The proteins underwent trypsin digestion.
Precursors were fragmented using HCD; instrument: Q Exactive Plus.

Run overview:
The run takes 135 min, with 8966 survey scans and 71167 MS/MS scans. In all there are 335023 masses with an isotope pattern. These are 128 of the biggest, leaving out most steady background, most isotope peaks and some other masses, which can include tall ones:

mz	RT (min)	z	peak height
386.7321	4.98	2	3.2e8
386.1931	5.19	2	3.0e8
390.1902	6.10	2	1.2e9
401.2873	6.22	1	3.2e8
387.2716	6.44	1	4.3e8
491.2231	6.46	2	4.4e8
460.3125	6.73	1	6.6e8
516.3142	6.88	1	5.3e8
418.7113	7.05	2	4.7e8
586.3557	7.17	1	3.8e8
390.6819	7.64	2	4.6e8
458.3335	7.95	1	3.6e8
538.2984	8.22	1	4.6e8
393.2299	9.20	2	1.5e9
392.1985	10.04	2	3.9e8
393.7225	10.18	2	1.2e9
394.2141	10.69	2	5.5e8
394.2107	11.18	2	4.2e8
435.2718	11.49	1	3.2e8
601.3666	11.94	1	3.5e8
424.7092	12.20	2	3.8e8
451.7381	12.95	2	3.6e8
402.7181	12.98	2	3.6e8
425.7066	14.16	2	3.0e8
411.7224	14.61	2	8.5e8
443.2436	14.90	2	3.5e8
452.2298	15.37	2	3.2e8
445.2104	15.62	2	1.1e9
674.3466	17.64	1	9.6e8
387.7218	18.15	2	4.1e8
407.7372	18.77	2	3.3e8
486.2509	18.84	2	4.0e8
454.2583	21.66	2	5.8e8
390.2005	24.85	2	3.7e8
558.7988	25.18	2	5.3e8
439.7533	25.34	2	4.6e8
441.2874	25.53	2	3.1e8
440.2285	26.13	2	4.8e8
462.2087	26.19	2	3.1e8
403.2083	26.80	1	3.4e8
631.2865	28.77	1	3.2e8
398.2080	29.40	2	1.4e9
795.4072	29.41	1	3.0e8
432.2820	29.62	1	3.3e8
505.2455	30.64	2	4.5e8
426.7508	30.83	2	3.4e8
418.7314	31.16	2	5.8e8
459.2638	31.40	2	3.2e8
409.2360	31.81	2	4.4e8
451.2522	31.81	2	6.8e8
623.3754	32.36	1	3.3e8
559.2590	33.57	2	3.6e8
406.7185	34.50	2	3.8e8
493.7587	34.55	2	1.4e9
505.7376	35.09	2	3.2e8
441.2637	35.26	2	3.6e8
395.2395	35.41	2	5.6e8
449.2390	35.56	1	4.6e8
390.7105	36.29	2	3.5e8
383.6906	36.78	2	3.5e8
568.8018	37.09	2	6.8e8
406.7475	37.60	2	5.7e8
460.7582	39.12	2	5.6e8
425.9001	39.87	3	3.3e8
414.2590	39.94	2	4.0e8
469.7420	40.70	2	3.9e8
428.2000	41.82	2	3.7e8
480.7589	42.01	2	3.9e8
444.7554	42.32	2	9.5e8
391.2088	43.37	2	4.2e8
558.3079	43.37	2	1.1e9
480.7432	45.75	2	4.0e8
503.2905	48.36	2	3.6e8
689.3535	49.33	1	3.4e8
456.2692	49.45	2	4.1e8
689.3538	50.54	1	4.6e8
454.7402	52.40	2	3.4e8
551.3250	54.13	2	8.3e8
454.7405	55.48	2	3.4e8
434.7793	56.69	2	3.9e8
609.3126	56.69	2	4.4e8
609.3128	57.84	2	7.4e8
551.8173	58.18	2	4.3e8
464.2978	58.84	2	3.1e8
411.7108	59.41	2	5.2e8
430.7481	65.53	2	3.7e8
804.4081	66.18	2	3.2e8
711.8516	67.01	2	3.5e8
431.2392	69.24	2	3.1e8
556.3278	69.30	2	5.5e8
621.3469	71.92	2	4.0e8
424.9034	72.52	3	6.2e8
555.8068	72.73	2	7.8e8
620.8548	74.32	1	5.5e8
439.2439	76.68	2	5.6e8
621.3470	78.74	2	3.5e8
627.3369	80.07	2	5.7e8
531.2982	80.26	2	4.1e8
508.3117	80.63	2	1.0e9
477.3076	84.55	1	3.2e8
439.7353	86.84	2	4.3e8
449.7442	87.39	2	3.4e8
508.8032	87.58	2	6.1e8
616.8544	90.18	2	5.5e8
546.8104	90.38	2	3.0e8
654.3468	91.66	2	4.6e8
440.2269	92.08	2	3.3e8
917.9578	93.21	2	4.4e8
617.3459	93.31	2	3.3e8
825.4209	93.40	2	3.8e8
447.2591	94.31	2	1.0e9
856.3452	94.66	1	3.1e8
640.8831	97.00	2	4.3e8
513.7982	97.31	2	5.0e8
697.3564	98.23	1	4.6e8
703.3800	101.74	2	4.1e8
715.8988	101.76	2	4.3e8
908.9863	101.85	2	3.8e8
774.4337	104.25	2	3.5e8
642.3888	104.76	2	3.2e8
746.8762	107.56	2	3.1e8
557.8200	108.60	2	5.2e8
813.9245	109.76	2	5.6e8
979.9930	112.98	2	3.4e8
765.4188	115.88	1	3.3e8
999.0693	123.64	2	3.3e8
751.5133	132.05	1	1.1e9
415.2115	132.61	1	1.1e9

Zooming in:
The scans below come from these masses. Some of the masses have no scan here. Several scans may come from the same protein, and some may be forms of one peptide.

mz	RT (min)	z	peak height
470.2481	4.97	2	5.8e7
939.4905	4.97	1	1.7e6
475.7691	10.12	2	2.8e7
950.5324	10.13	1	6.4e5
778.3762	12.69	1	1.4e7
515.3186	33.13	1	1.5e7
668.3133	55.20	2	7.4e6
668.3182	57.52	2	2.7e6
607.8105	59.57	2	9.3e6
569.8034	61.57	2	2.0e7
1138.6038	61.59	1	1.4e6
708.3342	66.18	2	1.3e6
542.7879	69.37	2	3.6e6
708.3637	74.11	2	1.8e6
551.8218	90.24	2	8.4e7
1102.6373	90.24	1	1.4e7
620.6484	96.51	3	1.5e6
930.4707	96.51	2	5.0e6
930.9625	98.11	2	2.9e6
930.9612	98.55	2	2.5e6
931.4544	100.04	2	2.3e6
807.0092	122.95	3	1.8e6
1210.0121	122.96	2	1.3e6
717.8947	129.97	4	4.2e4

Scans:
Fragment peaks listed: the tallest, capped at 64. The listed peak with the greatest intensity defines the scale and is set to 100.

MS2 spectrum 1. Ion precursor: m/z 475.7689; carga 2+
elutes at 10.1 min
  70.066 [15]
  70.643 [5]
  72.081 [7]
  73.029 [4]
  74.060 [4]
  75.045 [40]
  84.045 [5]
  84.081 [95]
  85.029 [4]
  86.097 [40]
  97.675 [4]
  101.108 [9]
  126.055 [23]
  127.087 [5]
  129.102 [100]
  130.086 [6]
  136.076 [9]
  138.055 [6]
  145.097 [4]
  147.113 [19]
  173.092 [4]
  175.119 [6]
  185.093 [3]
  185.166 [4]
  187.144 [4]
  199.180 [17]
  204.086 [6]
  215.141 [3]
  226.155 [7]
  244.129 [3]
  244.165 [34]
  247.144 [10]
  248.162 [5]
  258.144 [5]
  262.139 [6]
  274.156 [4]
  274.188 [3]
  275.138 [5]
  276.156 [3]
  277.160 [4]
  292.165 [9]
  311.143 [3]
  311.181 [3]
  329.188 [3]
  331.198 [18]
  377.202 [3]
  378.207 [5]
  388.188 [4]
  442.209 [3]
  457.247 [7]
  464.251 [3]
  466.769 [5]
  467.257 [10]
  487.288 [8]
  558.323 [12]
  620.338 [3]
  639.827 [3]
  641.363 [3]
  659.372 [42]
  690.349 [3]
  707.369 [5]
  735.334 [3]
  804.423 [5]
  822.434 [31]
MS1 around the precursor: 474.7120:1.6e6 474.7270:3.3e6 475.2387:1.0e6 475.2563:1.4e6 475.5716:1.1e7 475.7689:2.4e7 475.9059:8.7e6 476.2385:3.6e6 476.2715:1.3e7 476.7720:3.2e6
Assignment: KYTAGVSPK
Certainty: very high, 99%
Marked peaks: {"imm(P)": 70.066, "imm(V)": 72.081, "imm(T)": 74.060, "imm(K-17)": 84.081, "a1": 101.108, "y1-18": 129.102, "y1-17": 130.086, "imm(Y)": 136.076, "y1": 147.113, "y2-18": 226.155, "GVS internal": 244.129, "y2": 244.165, "b2-18": 274.156, "b2-17": 275.138, "b2": 292.165, "y3": 331.198, "b4": 464.251, "parent-17^2": 467.257, "y5": 487.288, "y6": 558.323, "b6": 620.338, "y7-18": 641.363, "y7": 659.372, "b7-17": 690.349, "b7": 707.369, "b8": 804.423, "y8": 822.434}

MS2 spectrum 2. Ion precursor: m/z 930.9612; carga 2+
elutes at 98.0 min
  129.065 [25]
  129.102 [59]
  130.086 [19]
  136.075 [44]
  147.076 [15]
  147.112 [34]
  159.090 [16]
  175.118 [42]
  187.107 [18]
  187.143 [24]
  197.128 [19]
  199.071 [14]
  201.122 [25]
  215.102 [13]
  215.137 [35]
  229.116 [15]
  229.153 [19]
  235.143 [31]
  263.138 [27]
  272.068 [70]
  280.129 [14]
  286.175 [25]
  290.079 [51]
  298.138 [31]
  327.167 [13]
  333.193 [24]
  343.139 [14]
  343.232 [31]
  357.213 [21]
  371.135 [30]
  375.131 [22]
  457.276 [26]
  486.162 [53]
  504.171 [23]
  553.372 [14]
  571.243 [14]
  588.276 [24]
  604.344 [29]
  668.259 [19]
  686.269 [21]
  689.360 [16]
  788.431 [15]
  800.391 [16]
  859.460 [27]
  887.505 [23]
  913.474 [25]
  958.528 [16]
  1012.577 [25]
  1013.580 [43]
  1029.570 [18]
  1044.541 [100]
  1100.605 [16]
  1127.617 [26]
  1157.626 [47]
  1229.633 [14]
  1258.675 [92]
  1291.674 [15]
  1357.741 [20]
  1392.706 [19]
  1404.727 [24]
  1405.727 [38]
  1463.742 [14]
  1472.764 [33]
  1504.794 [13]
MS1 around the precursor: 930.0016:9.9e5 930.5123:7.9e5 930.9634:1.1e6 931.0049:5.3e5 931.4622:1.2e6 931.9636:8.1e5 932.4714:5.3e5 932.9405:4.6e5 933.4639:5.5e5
Assignment: EC[Carbamidomethyl]VN[Deamidated]VTINPTQFNPVK
Certainty: very high, 99%
Marked peaks: {"y1-18": 129.102, "y1-17": 130.086, "y1": 147.112, "VN[Deamidated]-28 internal": 187.107, "TI-28 internal": 187.143, "PV internal": 197.128, "VT internal": 201.122, "VN[Deamidated] internal": 215.102, "TI internal": 215.137, "y2-17": 229.153, "b2-18": 272.068, "b2": 290.079, "PTQ internal": 327.167, "y3": 343.232, "b3-18": 371.135, "C[Carbamidomethyl]VN[Deamidated] internal": 375.131, "y4": 457.276, "b4-18": 486.162, "b4": 504.171, "PTQFN internal": 588.276, "y5": 604.344, "y8-17": 913.474, "y9": 1044.541, "y10": 1157.626, "y11": 1258.675, "y12": 1357.741, "y13": 1472.764}

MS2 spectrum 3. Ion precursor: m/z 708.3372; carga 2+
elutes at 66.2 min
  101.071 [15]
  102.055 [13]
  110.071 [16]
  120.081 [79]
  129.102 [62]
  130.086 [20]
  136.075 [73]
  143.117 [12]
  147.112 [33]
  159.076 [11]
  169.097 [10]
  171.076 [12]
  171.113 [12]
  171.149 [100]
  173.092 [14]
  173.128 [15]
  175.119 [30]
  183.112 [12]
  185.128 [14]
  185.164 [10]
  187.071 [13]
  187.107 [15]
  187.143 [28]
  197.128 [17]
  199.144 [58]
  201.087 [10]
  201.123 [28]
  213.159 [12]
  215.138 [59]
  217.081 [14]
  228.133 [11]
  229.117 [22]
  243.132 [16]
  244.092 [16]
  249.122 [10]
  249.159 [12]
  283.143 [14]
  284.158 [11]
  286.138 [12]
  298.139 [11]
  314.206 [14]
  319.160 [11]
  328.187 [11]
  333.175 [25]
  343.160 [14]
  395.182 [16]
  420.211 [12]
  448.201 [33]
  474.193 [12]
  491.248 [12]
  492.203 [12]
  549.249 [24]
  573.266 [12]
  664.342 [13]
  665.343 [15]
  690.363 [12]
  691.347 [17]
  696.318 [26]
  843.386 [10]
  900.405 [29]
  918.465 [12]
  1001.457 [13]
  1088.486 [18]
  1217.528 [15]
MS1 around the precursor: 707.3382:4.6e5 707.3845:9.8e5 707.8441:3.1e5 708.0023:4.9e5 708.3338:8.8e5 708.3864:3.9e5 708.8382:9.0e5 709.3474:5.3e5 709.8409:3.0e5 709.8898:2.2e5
Assignment: VVESTGFFTDGEK
Certainty: very high, 99%
Marked peaks: {"imm(E)": 102.055, "imm(F)": 120.081, "y1-18": 129.102, "y1-17": 130.086, "y1": 147.112, "a2": 171.149, "b2": 199.144, "b3": 328.187, "y3": 333.175, "y4": 448.201, "y5": 549.249, "y6": 696.318, "y7": 843.386, "y8": 900.405, "y9": 1001.457, "y10": 1088.486, "y11": 1217.528}

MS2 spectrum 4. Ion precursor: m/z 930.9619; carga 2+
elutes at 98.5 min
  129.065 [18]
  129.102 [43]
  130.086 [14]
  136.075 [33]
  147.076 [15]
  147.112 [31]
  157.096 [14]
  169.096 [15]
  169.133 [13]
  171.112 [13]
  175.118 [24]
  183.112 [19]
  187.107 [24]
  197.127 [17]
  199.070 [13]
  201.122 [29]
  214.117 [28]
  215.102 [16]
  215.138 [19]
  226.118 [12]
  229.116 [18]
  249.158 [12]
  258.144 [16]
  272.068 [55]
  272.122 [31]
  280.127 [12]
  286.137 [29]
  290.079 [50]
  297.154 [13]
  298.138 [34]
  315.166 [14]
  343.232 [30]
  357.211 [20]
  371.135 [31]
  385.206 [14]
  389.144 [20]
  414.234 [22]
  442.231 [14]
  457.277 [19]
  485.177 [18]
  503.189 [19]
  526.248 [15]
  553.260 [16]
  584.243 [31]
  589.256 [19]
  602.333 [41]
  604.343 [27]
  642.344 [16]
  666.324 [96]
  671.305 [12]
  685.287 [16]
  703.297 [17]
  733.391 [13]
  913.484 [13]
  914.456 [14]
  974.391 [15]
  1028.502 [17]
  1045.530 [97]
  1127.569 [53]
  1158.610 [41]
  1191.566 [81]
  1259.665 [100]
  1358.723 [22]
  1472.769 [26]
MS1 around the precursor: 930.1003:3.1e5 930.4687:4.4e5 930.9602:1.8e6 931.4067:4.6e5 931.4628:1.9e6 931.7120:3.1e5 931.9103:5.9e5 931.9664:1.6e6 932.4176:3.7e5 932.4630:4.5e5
The same precursor as scan 2 and at about the same time. A modification may sit on another residue here, which would move the fragments between the two sites. Recurring here: scan 2's b2, y1, y3, y4, y5 and y13.
Assignment: EC[Carbamidomethyl]VNVTINPTQ[Deamidated]FNPVK
Certainty: high, 95%
Marked peaks: {"y1-18": 129.102, "y1-17": 130.086, "y1": 147.112, "PV-28 internal": 169.133, "VT-18 internal": 183.112, "PV internal": 197.127, "VT internal": 201.122, "VN internal": 214.117, "TI internal": 215.138, "b2-18": 272.068, "b2": 290.079, "NVT-18 internal": 297.154, "NVT internal": 315.166, "y3": 343.232, "b3-18": 371.135, "b3": 389.144, "VNVT internal": 414.234, "y4": 457.277, "b4-18": 485.177, "b4": 503.189, "b5-18": 584.243, "PTQ[Deamidated]FN internal": 589.256, "y5": 604.343, "b6-18": 685.287, "b6": 703.297, "y6": 733.391, "y8-18": 913.484, "y8-17": 914.456, "y9-17": 1028.502, "y9": 1045.530, "y10": 1158.610, "y11": 1259.665, "y12": 1358.723, "y13": 1472.769}

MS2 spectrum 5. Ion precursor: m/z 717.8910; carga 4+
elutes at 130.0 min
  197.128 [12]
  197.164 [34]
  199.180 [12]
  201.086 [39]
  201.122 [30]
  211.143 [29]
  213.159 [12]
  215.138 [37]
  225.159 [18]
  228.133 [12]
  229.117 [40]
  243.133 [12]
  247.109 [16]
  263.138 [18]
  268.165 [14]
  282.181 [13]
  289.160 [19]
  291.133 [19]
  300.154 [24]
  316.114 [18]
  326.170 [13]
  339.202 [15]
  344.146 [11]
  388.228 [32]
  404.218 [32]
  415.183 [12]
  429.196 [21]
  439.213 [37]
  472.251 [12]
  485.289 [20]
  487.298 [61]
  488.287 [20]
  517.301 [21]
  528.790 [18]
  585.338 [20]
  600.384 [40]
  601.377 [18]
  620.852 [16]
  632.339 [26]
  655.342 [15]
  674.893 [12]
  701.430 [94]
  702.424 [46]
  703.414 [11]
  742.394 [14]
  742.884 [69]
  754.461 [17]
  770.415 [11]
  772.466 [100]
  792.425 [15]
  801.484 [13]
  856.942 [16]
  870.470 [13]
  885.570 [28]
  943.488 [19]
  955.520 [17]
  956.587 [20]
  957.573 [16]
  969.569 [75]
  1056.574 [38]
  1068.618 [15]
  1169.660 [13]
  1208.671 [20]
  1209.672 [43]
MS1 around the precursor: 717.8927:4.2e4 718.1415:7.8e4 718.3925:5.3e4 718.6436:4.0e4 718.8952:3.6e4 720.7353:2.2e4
Assignment: VM[Oxidation]Q[Deamidated]TGKPLAIIAEDVEAEALATLVVNR
Certainty: high, 90%
Marked peaks: {"b2": 247.109, "PLA internal": 282.181, "y2": 289.160, "VEA internal": 300.154, "AED internal": 316.114, "EDV internal": 344.146, "y3": 388.228, "AEDV internal": 415.183, "IAED internal": 429.196, "b9^2": 472.251, "y4": 487.298, "b10^2": 528.790, "b11^2": 585.338, "y5": 600.384, "b12^2": 620.852, "y6": 701.430, "b14^2": 742.884, "y7-18": 754.461, "y7": 772.466, "b15^2": 792.425, "b16^2": 856.942, "b9": 943.488, "y9": 956.587, "b10": 1056.574, "b11": 1169.660}

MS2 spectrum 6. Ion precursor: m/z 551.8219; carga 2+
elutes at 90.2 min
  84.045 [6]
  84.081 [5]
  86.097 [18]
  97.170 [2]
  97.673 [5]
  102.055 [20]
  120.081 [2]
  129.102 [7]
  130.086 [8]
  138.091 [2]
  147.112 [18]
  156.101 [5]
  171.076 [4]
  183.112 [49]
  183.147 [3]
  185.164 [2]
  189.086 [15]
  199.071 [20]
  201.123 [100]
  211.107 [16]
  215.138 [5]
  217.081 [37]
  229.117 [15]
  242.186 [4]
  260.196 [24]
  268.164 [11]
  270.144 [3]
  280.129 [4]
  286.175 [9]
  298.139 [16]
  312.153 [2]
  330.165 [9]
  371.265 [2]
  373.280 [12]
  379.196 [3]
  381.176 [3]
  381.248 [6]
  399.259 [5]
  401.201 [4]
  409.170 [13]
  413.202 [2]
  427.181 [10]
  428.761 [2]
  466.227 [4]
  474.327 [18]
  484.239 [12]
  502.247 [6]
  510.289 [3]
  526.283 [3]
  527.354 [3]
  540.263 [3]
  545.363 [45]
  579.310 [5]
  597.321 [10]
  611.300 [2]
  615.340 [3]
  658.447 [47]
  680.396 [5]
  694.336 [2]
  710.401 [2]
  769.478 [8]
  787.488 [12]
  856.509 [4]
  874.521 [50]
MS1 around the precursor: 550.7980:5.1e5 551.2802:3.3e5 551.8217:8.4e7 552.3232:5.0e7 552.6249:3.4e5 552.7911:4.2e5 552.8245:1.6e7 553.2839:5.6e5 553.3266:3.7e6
Assignment: EVSELATILK
Certainty: very high, 99%
Marked peaks: {"imm(E-18)": 84.045, "imm(K-17)": 84.081, "imm(L/I)": 86.097, "a1": 102.055, "y1-18": 129.102, "y1-17": 130.086, "y1": 147.112, "SE-28 internal": 189.086, "SE-18 internal": 199.071, "a2": 201.123, "b2-18": 211.107, "TI internal": 215.138, "SE internal": 217.081, "b2": 229.117, "y2-18": 242.186, "y2": 260.196, "LAT-18 internal": 268.164, "LAT internal": 286.175, "b3-18": 298.139, "SEL-18 internal": 312.153, "SEL internal": 330.165, "y3": 373.280, "LATI internal": 399.259, "SELA internal": 401.201, "b4-18": 427.181, "y8-18^2": 428.761, "y4": 474.327, "y5-18": 527.354, "b5-18": 540.263, "y5": 545.363, "b6-18": 611.300, "y6": 658.447, "y7-18": 769.478, "y7": 787.488, "y8-18": 856.509, "y8": 874.521}

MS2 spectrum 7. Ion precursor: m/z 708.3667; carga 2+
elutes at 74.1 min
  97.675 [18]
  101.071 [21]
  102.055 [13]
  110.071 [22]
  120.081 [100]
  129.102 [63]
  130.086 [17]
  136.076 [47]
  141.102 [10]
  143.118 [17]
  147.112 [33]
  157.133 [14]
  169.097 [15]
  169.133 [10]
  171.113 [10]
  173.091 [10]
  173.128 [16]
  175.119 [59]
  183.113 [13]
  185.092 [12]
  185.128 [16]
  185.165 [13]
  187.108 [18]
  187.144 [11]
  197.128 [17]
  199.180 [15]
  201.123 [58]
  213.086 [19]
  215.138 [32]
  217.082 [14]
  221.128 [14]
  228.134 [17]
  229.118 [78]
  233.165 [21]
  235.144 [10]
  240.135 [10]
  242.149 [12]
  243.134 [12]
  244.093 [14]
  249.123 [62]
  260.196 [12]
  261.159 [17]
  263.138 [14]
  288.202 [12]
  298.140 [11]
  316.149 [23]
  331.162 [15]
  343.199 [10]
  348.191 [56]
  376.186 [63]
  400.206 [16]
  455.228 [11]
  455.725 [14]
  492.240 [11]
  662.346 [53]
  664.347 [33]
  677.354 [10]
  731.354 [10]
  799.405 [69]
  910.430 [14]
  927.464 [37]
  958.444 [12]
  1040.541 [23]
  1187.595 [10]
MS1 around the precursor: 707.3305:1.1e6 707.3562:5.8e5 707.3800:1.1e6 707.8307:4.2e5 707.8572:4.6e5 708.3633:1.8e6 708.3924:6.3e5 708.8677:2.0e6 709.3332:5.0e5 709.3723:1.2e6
Assignment: DLFIQHGLTTN[Deamidated]R
Certainty: very high, 98%
Marked peaks: {"imm(Q)": 101.071, "imm(H)": 110.071, "imm(F)": 120.081, "GL-28 internal": 143.118, "GL internal": 171.113, "y1": 175.119, "LT-28 internal": 187.144, "LT-18 internal": 197.128, "a2": 201.123, "LT internal": 215.138, "TN[Deamidated] internal": 217.082, "b2": 229.118, "LF-28 internal": 233.165, "IQ internal": 242.149, "LF internal": 261.159, "a3": 348.191, "b3": 376.186, "y7^2": 400.206, "y8-18^2": 455.228, "y8-17^2": 455.725, "y4": 492.240, "y6": 662.346, "y7": 799.405, "y8-17": 910.430, "y8": 927.464, "y9": 1040.541}

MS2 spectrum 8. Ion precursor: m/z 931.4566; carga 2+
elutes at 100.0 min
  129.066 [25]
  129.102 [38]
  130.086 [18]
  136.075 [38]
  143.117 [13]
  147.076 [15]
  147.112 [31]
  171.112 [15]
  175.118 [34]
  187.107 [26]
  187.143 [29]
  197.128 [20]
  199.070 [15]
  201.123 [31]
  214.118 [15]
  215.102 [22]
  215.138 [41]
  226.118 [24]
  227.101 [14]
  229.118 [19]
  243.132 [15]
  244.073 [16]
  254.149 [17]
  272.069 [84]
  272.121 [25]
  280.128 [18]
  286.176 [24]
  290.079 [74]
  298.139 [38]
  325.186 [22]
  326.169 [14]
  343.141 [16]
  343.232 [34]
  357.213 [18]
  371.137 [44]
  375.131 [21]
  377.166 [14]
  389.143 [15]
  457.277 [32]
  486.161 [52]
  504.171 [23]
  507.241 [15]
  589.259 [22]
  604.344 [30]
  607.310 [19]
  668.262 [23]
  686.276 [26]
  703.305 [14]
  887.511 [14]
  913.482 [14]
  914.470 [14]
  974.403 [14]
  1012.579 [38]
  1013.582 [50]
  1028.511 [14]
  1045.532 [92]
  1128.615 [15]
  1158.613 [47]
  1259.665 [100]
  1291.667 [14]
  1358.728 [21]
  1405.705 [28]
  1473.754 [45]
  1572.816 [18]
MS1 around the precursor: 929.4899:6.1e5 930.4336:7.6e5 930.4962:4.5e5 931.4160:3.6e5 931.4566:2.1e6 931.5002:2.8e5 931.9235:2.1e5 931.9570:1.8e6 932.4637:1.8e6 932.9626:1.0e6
Compared with scan 4, this peptide measures about 0.99 Da heavier. Shared peaks include scan 4's y1, y3, y4, y5, y9, y10, y11 and y12. Shifted by that mass: scan 4's b4 to 504.171, y13 to 1473.754.
Assignment: EC[Carbamidomethyl]VN[Deamidated]VTINPTQ[Deamidated]FNPVK
Certainty: high, 85%
Competing matches: EC[Carbamidomethyl]VN[Deamidated]VTIN[Deamidated]PTQFNPVK (very low, 15%)
Marked peaks, assuming the first: {"y1-18": 129.102, "y1-17": 130.086, "y1": 147.112, "VN[Deamidated]-28 internal": 187.107, "TI-28 internal": 187.143, "PV internal": 197.128, "VT internal": 201.123, "VN[Deamidated] internal": 215.102, "TI internal": 215.138, "b2-18": 272.069, "b2": 290.079, "INP internal": 325.186, "y3": 343.232, "b3-18": 371.137, "C[Carbamidomethyl]VN[Deamidated] internal": 375.131, "b3": 389.143, "y4": 457.277, "b4-18": 486.161, "b4": 504.171, "PTQ[Deamidated]FN internal": 589.259, "y5": 604.344, "b6-18": 686.276, "y8-18": 913.482, "y8-17": 914.470, "y9-17": 1028.511, "y9": 1045.532, "y10": 1158.613, "y11": 1259.665, "y12": 1358.728, "y13": 1473.754, "y14": 1572.816}

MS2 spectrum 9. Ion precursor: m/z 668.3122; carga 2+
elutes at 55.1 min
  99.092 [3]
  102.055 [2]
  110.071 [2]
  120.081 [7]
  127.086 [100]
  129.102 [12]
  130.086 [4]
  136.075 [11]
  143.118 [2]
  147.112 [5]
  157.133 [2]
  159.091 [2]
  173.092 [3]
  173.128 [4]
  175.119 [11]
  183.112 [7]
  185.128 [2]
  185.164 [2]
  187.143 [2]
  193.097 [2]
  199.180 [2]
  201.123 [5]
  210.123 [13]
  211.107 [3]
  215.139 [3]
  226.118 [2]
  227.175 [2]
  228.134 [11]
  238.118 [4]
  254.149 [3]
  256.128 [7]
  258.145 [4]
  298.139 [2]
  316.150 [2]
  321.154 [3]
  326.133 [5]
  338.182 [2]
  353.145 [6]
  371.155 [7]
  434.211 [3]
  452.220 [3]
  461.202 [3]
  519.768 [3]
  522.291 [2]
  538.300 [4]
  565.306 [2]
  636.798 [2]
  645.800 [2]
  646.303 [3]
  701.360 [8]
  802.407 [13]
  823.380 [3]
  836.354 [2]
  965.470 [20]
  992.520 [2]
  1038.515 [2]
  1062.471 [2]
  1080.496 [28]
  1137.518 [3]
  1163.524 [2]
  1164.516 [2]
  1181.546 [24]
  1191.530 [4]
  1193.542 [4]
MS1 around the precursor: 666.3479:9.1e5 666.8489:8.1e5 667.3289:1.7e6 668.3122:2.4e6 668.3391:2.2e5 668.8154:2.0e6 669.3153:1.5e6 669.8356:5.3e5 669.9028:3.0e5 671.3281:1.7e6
Assignment: EGPSYTYTVYR
Certainty: very high, 99%
Marked peaks: {"a1": 102.055, "imm(Y)": 136.075, "y1": 175.119, "a3": 256.128, "y2-17": 321.154, "y2": 338.182, "b4-18": 353.145, "b4": 371.155, "y4": 538.300, "y5": 701.360, "y6": 802.407, "y7": 965.470}

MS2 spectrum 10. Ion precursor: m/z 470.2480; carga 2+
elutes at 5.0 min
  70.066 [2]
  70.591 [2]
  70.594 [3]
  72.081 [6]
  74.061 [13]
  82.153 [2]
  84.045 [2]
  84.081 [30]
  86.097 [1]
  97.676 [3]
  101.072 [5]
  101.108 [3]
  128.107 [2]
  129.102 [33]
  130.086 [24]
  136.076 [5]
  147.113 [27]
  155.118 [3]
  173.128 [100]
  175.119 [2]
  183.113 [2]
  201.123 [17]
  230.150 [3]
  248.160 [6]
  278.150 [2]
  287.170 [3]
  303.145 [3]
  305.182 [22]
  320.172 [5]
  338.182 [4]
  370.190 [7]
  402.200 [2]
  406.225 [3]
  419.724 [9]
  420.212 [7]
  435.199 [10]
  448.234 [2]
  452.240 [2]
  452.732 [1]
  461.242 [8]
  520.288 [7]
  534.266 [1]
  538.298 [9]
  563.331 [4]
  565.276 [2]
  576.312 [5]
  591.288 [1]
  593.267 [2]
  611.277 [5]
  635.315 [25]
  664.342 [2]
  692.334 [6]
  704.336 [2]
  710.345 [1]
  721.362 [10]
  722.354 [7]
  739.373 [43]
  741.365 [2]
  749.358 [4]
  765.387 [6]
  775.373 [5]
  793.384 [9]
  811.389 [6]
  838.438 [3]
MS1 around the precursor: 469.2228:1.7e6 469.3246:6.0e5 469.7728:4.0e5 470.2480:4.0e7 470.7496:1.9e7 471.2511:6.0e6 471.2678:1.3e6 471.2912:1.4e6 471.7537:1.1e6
Assignment: TVYRDGTK
Certainty: very high, 99%
Marked peaks: {"imm(V)": 72.081, "a1": 74.061, "imm(K-17)": 84.081, "imm(K)": 101.108, "y1-18": 129.102, "y1-17": 130.086, "imm(Y)": 136.076, "y1": 147.113, "a2": 173.128, "b2-18": 183.113, "b2": 201.123, "y2-18": 230.150, "y2": 248.160, "y3-18": 287.170, "y3": 305.182, "YR internal": 320.172, "y6^2": 370.190, "y4-18": 402.200, "y7^2": 419.724, "y4": 420.212, "YRD internal": 435.199, "parent-18^2": 461.242, "b4": 520.288, "VYRD internal": 534.266, "y5": 576.312, "b5": 635.315, "a6": 664.342, "b6": 692.334, "y6-18": 721.362, "y6-17": 722.354, "y6": 739.373, "a7": 765.387, "b7-18": 775.373, "b7": 793.384, "y7": 838.438}

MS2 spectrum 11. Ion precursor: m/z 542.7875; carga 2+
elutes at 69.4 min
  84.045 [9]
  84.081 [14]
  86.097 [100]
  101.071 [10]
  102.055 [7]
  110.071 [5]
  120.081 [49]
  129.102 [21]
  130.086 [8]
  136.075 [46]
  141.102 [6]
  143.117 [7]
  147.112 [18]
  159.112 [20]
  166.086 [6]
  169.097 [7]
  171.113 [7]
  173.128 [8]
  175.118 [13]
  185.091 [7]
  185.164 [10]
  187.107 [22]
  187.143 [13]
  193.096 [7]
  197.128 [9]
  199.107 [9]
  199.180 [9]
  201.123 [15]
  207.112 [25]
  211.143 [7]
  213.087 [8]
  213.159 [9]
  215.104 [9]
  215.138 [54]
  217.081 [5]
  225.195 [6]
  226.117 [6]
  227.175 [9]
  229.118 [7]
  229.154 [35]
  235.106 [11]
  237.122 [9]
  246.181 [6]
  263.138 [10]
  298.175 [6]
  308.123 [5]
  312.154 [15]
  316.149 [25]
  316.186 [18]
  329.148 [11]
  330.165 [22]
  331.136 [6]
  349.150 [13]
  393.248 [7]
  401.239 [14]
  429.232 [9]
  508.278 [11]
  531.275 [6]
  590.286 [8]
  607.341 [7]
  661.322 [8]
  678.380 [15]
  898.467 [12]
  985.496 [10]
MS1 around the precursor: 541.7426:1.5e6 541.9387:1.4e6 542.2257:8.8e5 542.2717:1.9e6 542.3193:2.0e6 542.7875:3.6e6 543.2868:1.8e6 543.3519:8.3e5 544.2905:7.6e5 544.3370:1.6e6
Assignment: VSGYAVN[Deamidated]FVK
Certainty: very high, 99%
Marked peaks: {"imm(K-17)": 84.081, "imm(F)": 120.081, "y1-18": 129.102, "y1-17": 130.086, "imm(Y)": 136.075, "y1": 147.112, "a2": 159.112, "b2-18": 169.097, "b2": 187.107, "b3-18": 226.117, "y2-17": 229.154, "y2": 246.181, "SGY internal": 308.123, "y3": 393.248, "y4": 508.278, "y5": 607.341, "y6": 678.380, "y8": 898.467, "y9": 985.496}

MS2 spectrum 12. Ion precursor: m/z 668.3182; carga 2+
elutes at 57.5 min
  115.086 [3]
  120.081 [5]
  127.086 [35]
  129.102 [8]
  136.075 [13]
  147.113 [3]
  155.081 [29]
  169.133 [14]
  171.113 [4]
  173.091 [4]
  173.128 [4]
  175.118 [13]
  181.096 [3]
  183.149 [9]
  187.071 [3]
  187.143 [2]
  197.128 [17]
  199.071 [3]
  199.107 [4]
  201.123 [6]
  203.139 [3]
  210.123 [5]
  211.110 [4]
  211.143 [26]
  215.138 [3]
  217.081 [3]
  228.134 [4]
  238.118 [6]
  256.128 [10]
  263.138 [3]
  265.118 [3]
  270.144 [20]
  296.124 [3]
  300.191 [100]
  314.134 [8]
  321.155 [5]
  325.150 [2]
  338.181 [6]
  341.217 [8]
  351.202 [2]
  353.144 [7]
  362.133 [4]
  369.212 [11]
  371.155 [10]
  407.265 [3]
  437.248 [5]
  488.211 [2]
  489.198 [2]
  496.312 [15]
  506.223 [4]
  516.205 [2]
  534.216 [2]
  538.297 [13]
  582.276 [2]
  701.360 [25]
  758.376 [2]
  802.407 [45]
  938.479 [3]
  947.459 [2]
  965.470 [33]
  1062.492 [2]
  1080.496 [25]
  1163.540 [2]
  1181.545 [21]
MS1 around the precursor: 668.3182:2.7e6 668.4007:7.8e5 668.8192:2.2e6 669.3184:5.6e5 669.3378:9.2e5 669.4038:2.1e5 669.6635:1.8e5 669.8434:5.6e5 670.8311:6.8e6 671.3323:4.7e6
The same precursor as scan 9, but 2 min later. The peaks in common include that scan's b4, y1, y2, y4, y5, y6 and y7.
Assignment: EGPSYTYTVYR
Certainty: very high, 99%
Marked peaks: {"imm(Y)": 136.075, "y1": 175.118, "b2": 187.071, "a3": 256.128, "y2-17": 321.155, "y2": 338.181, "b4-18": 353.144, "b4": 371.155, "y3": 437.248, "a5": 506.223, "b5-18": 516.205, "b5": 534.216, "y4": 538.297, "y5": 701.360, "y6": 802.407, "y7-18": 947.459, "y7": 965.470}

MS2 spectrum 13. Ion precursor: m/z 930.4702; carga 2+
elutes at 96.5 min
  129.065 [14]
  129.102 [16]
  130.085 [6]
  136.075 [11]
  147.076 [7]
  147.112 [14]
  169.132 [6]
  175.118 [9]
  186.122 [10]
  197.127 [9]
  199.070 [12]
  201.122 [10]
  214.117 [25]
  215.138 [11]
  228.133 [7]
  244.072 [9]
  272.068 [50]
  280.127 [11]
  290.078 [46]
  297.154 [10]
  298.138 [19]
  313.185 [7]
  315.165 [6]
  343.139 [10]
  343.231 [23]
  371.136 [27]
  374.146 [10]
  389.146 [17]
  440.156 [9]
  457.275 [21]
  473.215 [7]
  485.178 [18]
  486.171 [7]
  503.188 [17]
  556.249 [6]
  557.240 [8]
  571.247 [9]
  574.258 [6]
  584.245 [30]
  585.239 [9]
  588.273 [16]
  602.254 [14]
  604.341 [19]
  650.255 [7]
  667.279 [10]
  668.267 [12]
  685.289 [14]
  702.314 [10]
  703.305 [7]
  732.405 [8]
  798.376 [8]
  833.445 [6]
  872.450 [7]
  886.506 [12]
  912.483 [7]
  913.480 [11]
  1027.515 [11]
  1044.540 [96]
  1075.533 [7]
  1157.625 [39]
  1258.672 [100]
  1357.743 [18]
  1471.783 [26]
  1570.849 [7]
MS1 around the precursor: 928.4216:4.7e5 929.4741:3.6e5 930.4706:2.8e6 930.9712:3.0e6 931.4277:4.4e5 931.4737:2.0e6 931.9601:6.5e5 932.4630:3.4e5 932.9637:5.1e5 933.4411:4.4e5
Against scan 2, the neutral mass is about 0.98 Da lighter. Shared peaks include scan 2's y1, y3, y4, y5, y9, y10, y11 and y12. Shifted by that mass: scan 2's b4 to 503.188, y13 to 1471.783.
Assignment: EC[Carbamidomethyl]VNVTINPTQFNPVK
Certainty: very high, 99%
Marked peaks: {"y1-18": 129.102, "y1-17": 130.085, "y1": 147.112, "PV-28 internal": 169.132, "VN-28 internal": 186.122, "PV internal": 197.127, "VT internal": 201.122, "VN internal": 214.117, "TI internal": 215.138, "IN internal": 228.133, "b2-18": 272.068, "b2": 290.078, "NVT-18 internal": 297.154, "VNV internal": 313.185, "NVT internal": 315.165, "y3": 343.231, "b3-18": 371.136, "C[Carbamidomethyl]VN internal": 374.146, "b3": 389.146, "y4": 457.275, "C[Carbamidomethyl]VNV internal": 473.215, "b4-18": 485.178, "b4": 503.188, "a5": 574.258, "b5-18": 584.245, "PTQFN internal": 588.273, "b5": 602.254, "y5": 604.341, "b6-18": 685.289, "b6": 703.305, "y6": 732.405, "b7-18": 798.376, "y7": 833.445, "y8-18": 912.483, "y8-17": 913.480, "y9-17": 1027.515, "y9": 1044.540, "y10": 1157.625, "y11": 1258.672, "y12": 1357.743, "y13": 1471.783, "y14": 1570.849}

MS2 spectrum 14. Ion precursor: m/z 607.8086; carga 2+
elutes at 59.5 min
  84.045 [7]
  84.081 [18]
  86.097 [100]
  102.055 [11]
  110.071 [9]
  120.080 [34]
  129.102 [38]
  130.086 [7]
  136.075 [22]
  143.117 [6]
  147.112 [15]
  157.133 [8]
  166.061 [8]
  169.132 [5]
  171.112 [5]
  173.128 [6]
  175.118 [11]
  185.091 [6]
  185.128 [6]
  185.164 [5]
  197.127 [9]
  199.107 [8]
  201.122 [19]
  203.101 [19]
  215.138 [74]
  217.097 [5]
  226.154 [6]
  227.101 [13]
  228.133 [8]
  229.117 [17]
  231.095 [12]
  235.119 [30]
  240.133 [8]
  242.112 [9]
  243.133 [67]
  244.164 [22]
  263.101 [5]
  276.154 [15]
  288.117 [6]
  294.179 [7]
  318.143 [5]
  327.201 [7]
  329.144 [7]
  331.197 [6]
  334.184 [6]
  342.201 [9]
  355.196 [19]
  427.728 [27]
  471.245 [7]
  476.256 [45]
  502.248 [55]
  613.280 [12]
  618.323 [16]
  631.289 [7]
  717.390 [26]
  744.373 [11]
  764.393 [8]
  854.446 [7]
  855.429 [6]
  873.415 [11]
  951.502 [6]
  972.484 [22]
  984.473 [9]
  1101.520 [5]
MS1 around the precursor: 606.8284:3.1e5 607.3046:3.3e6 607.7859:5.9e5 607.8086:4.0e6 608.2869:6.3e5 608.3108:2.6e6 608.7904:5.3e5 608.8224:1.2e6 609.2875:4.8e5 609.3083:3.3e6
Assignment: FDPHVWTSPK isolated at M+1
Certainty: very high, 99%
Marked peaks: {"imm(K-17)": 84.081, "imm(H)": 110.071, "imm(F)": 120.080, "y1-18": 129.102, "y1-17": 130.086, "y1": 147.112, "y2-18": 226.154, "y2": 244.164, "b2": 263.101, "y3": 331.197, "PHV internal": 334.184, "y7^2": 427.728, "y8^2": 476.256, "y5": 618.323, "y6": 717.390, "y7": 854.446, "y8": 951.502}

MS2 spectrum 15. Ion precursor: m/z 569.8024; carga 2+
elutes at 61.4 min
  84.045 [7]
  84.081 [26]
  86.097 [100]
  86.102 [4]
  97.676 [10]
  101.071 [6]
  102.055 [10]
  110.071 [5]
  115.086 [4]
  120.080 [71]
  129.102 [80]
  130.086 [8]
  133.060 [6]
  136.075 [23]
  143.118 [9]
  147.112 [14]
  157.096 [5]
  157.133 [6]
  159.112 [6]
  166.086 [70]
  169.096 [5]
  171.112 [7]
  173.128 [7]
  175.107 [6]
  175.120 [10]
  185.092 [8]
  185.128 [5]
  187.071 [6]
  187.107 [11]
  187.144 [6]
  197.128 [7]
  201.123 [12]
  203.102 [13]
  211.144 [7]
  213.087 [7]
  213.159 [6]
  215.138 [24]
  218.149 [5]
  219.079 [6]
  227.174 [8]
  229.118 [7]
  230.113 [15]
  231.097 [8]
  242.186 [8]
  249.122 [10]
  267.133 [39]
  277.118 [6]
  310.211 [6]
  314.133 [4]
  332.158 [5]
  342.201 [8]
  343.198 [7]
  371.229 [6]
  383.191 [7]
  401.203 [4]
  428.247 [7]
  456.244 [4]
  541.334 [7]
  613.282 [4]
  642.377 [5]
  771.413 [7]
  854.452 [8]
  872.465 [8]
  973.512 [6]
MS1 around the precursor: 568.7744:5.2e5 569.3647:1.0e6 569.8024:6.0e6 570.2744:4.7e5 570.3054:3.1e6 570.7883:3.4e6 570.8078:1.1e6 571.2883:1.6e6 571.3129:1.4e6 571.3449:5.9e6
Assignment: IKEGLTETTF
Certainty: very high, 99%
Marked peaks: {"imm(E-18)": 84.045, "imm(K-17)": 84.081, "imm(L/I)": 86.097, "imm(E)": 102.055, "imm(F)": 120.080, "GL-28 internal": 143.118, "y1": 166.086, "GL internal": 171.112, "TT-28 internal": 175.107, "TT-18 internal": 185.092, "EG internal": 187.071, "LT-28 internal": 187.144, "LT-18 internal": 197.128, "TT internal": 203.102, "TE-18 internal": 213.087, "LT internal": 215.138, "TE internal": 231.097, "b2": 242.186, "y2-18": 249.122, "y2": 267.133, "b3": 371.229, "EGLT internal": 401.203, "b4": 428.247, "b5": 541.334, "b6": 642.377, "b7": 771.413, "b8-18": 854.452, "b8": 872.465, "b9": 973.512}

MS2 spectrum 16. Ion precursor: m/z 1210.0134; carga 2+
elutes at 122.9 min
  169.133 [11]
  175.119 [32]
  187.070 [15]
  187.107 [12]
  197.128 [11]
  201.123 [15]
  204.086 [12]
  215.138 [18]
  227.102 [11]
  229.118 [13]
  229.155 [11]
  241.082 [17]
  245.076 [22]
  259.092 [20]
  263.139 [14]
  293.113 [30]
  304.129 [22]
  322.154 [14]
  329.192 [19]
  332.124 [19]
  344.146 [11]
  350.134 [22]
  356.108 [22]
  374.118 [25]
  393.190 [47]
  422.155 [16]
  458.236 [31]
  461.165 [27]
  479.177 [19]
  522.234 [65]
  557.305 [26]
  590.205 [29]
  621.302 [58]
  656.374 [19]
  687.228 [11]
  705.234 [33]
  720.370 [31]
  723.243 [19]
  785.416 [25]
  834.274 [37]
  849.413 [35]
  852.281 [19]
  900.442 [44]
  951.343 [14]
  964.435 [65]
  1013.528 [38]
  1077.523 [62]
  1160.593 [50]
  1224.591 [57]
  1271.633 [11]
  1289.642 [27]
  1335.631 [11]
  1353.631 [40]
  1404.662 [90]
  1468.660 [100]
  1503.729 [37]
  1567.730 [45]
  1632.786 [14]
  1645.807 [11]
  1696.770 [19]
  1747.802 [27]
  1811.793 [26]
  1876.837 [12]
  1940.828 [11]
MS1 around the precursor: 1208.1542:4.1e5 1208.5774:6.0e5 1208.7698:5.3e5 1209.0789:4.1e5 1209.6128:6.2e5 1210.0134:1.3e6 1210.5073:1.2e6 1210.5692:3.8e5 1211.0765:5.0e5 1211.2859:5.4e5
Assignment: EGYEQ[Deamidated]DEVDEFLDEVVEAM[Oxidation]R
Certainty: very high, 99%
Marked peaks: {"y1": 175.119, "b2": 187.070, "EV-28 internal": 201.123, "EV internal": 229.118, "EQ[Deamidated]-18 internal": 241.082, "Q[Deamidated]D internal": 245.076, "EQ[Deamidated] internal": 259.092, "YE internal": 293.113, "y2": 322.154, "y3-64": 329.192, "b3-18": 332.124, "DEV internal": 344.146, "b3": 350.134, "EQ[Deamidated]D-18 internal": 356.108, "EQ[Deamidated]D internal": 374.118, "y3": 393.190, "YEQ[Deamidated] internal": 422.155, "y4-64": 458.236, "b4-18": 461.165, "b4": 479.177, "y4": 522.234, "y5-64": 557.305, "b5-18": 590.205, "y5": 621.302, "y6-64": 656.374, "b6-18": 705.234, "y6": 720.370, "b6": 723.243, "y7-64": 785.416, "b7-18": 834.274, "y7": 849.413, "b7": 852.281, "y8-64": 900.442, "y8": 964.435, "y9-64": 1013.528, "y9": 1077.523, "y10-64": 1160.593, "y10": 1224.591, "y11-64": 1289.642, "y11-18": 1335.631, "y11": 1353.631, "y12-64": 1404.662, "y12": 1468.660, "y13-64": 1503.729, "y13": 1567.730, "y14": 1696.770, "y15-64": 1747.802, "y15": 1811.793, "y16-64": 1876.837, "y16": 1940.828}

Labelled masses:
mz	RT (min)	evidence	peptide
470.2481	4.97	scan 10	TVYRDGTK
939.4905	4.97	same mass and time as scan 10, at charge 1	TVYRDGTK
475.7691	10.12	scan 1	KYTAGVSPK
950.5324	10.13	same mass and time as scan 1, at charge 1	KYTAGVSPK
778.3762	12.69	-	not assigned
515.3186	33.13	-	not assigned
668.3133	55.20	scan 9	EGPSYTYTVYR
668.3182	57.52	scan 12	EGPSYTYTVYR
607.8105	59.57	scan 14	FDPHVWTSPK isolated at M+1
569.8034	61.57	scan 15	IKEGLTETTF
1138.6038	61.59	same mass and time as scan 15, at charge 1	IKEGLTETTF
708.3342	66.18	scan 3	VVESTGFFTDGEK
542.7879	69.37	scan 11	VSGYAVN[Deamidated]FVK
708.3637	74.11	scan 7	DLFIQHGLTTN[Deamidated]R
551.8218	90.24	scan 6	EVSELATILK
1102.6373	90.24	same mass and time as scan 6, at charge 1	EVSELATILK
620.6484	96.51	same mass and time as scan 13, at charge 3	EC[Carbamidomethyl]VNVTINPTQFNPVK
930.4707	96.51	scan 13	EC[Carbamidomethyl]VNVTINPTQFNPVK
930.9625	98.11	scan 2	EC[Carbamidomethyl]VN[Deamidated]VTINPTQFNPVK
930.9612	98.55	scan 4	EC[Carbamidomethyl]VNVTINPTQ[Deamidated]FNPVK
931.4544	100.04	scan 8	EC[Carbamidomethyl]VN[Deamidated]VTINPTQ[Deamidated]FNPVK (site uncertain)
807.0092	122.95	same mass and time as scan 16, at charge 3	EGYEQ[Deamidated]DEVDEFLDEVVEAM[Oxidation]R
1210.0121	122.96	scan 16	EGYEQ[Deamidated]DEVDEFLDEVVEAM[Oxidation]R
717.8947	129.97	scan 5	VM[Oxidation]Q[Deamidated]TGKPLAIIAEDVEAEALATLVVNR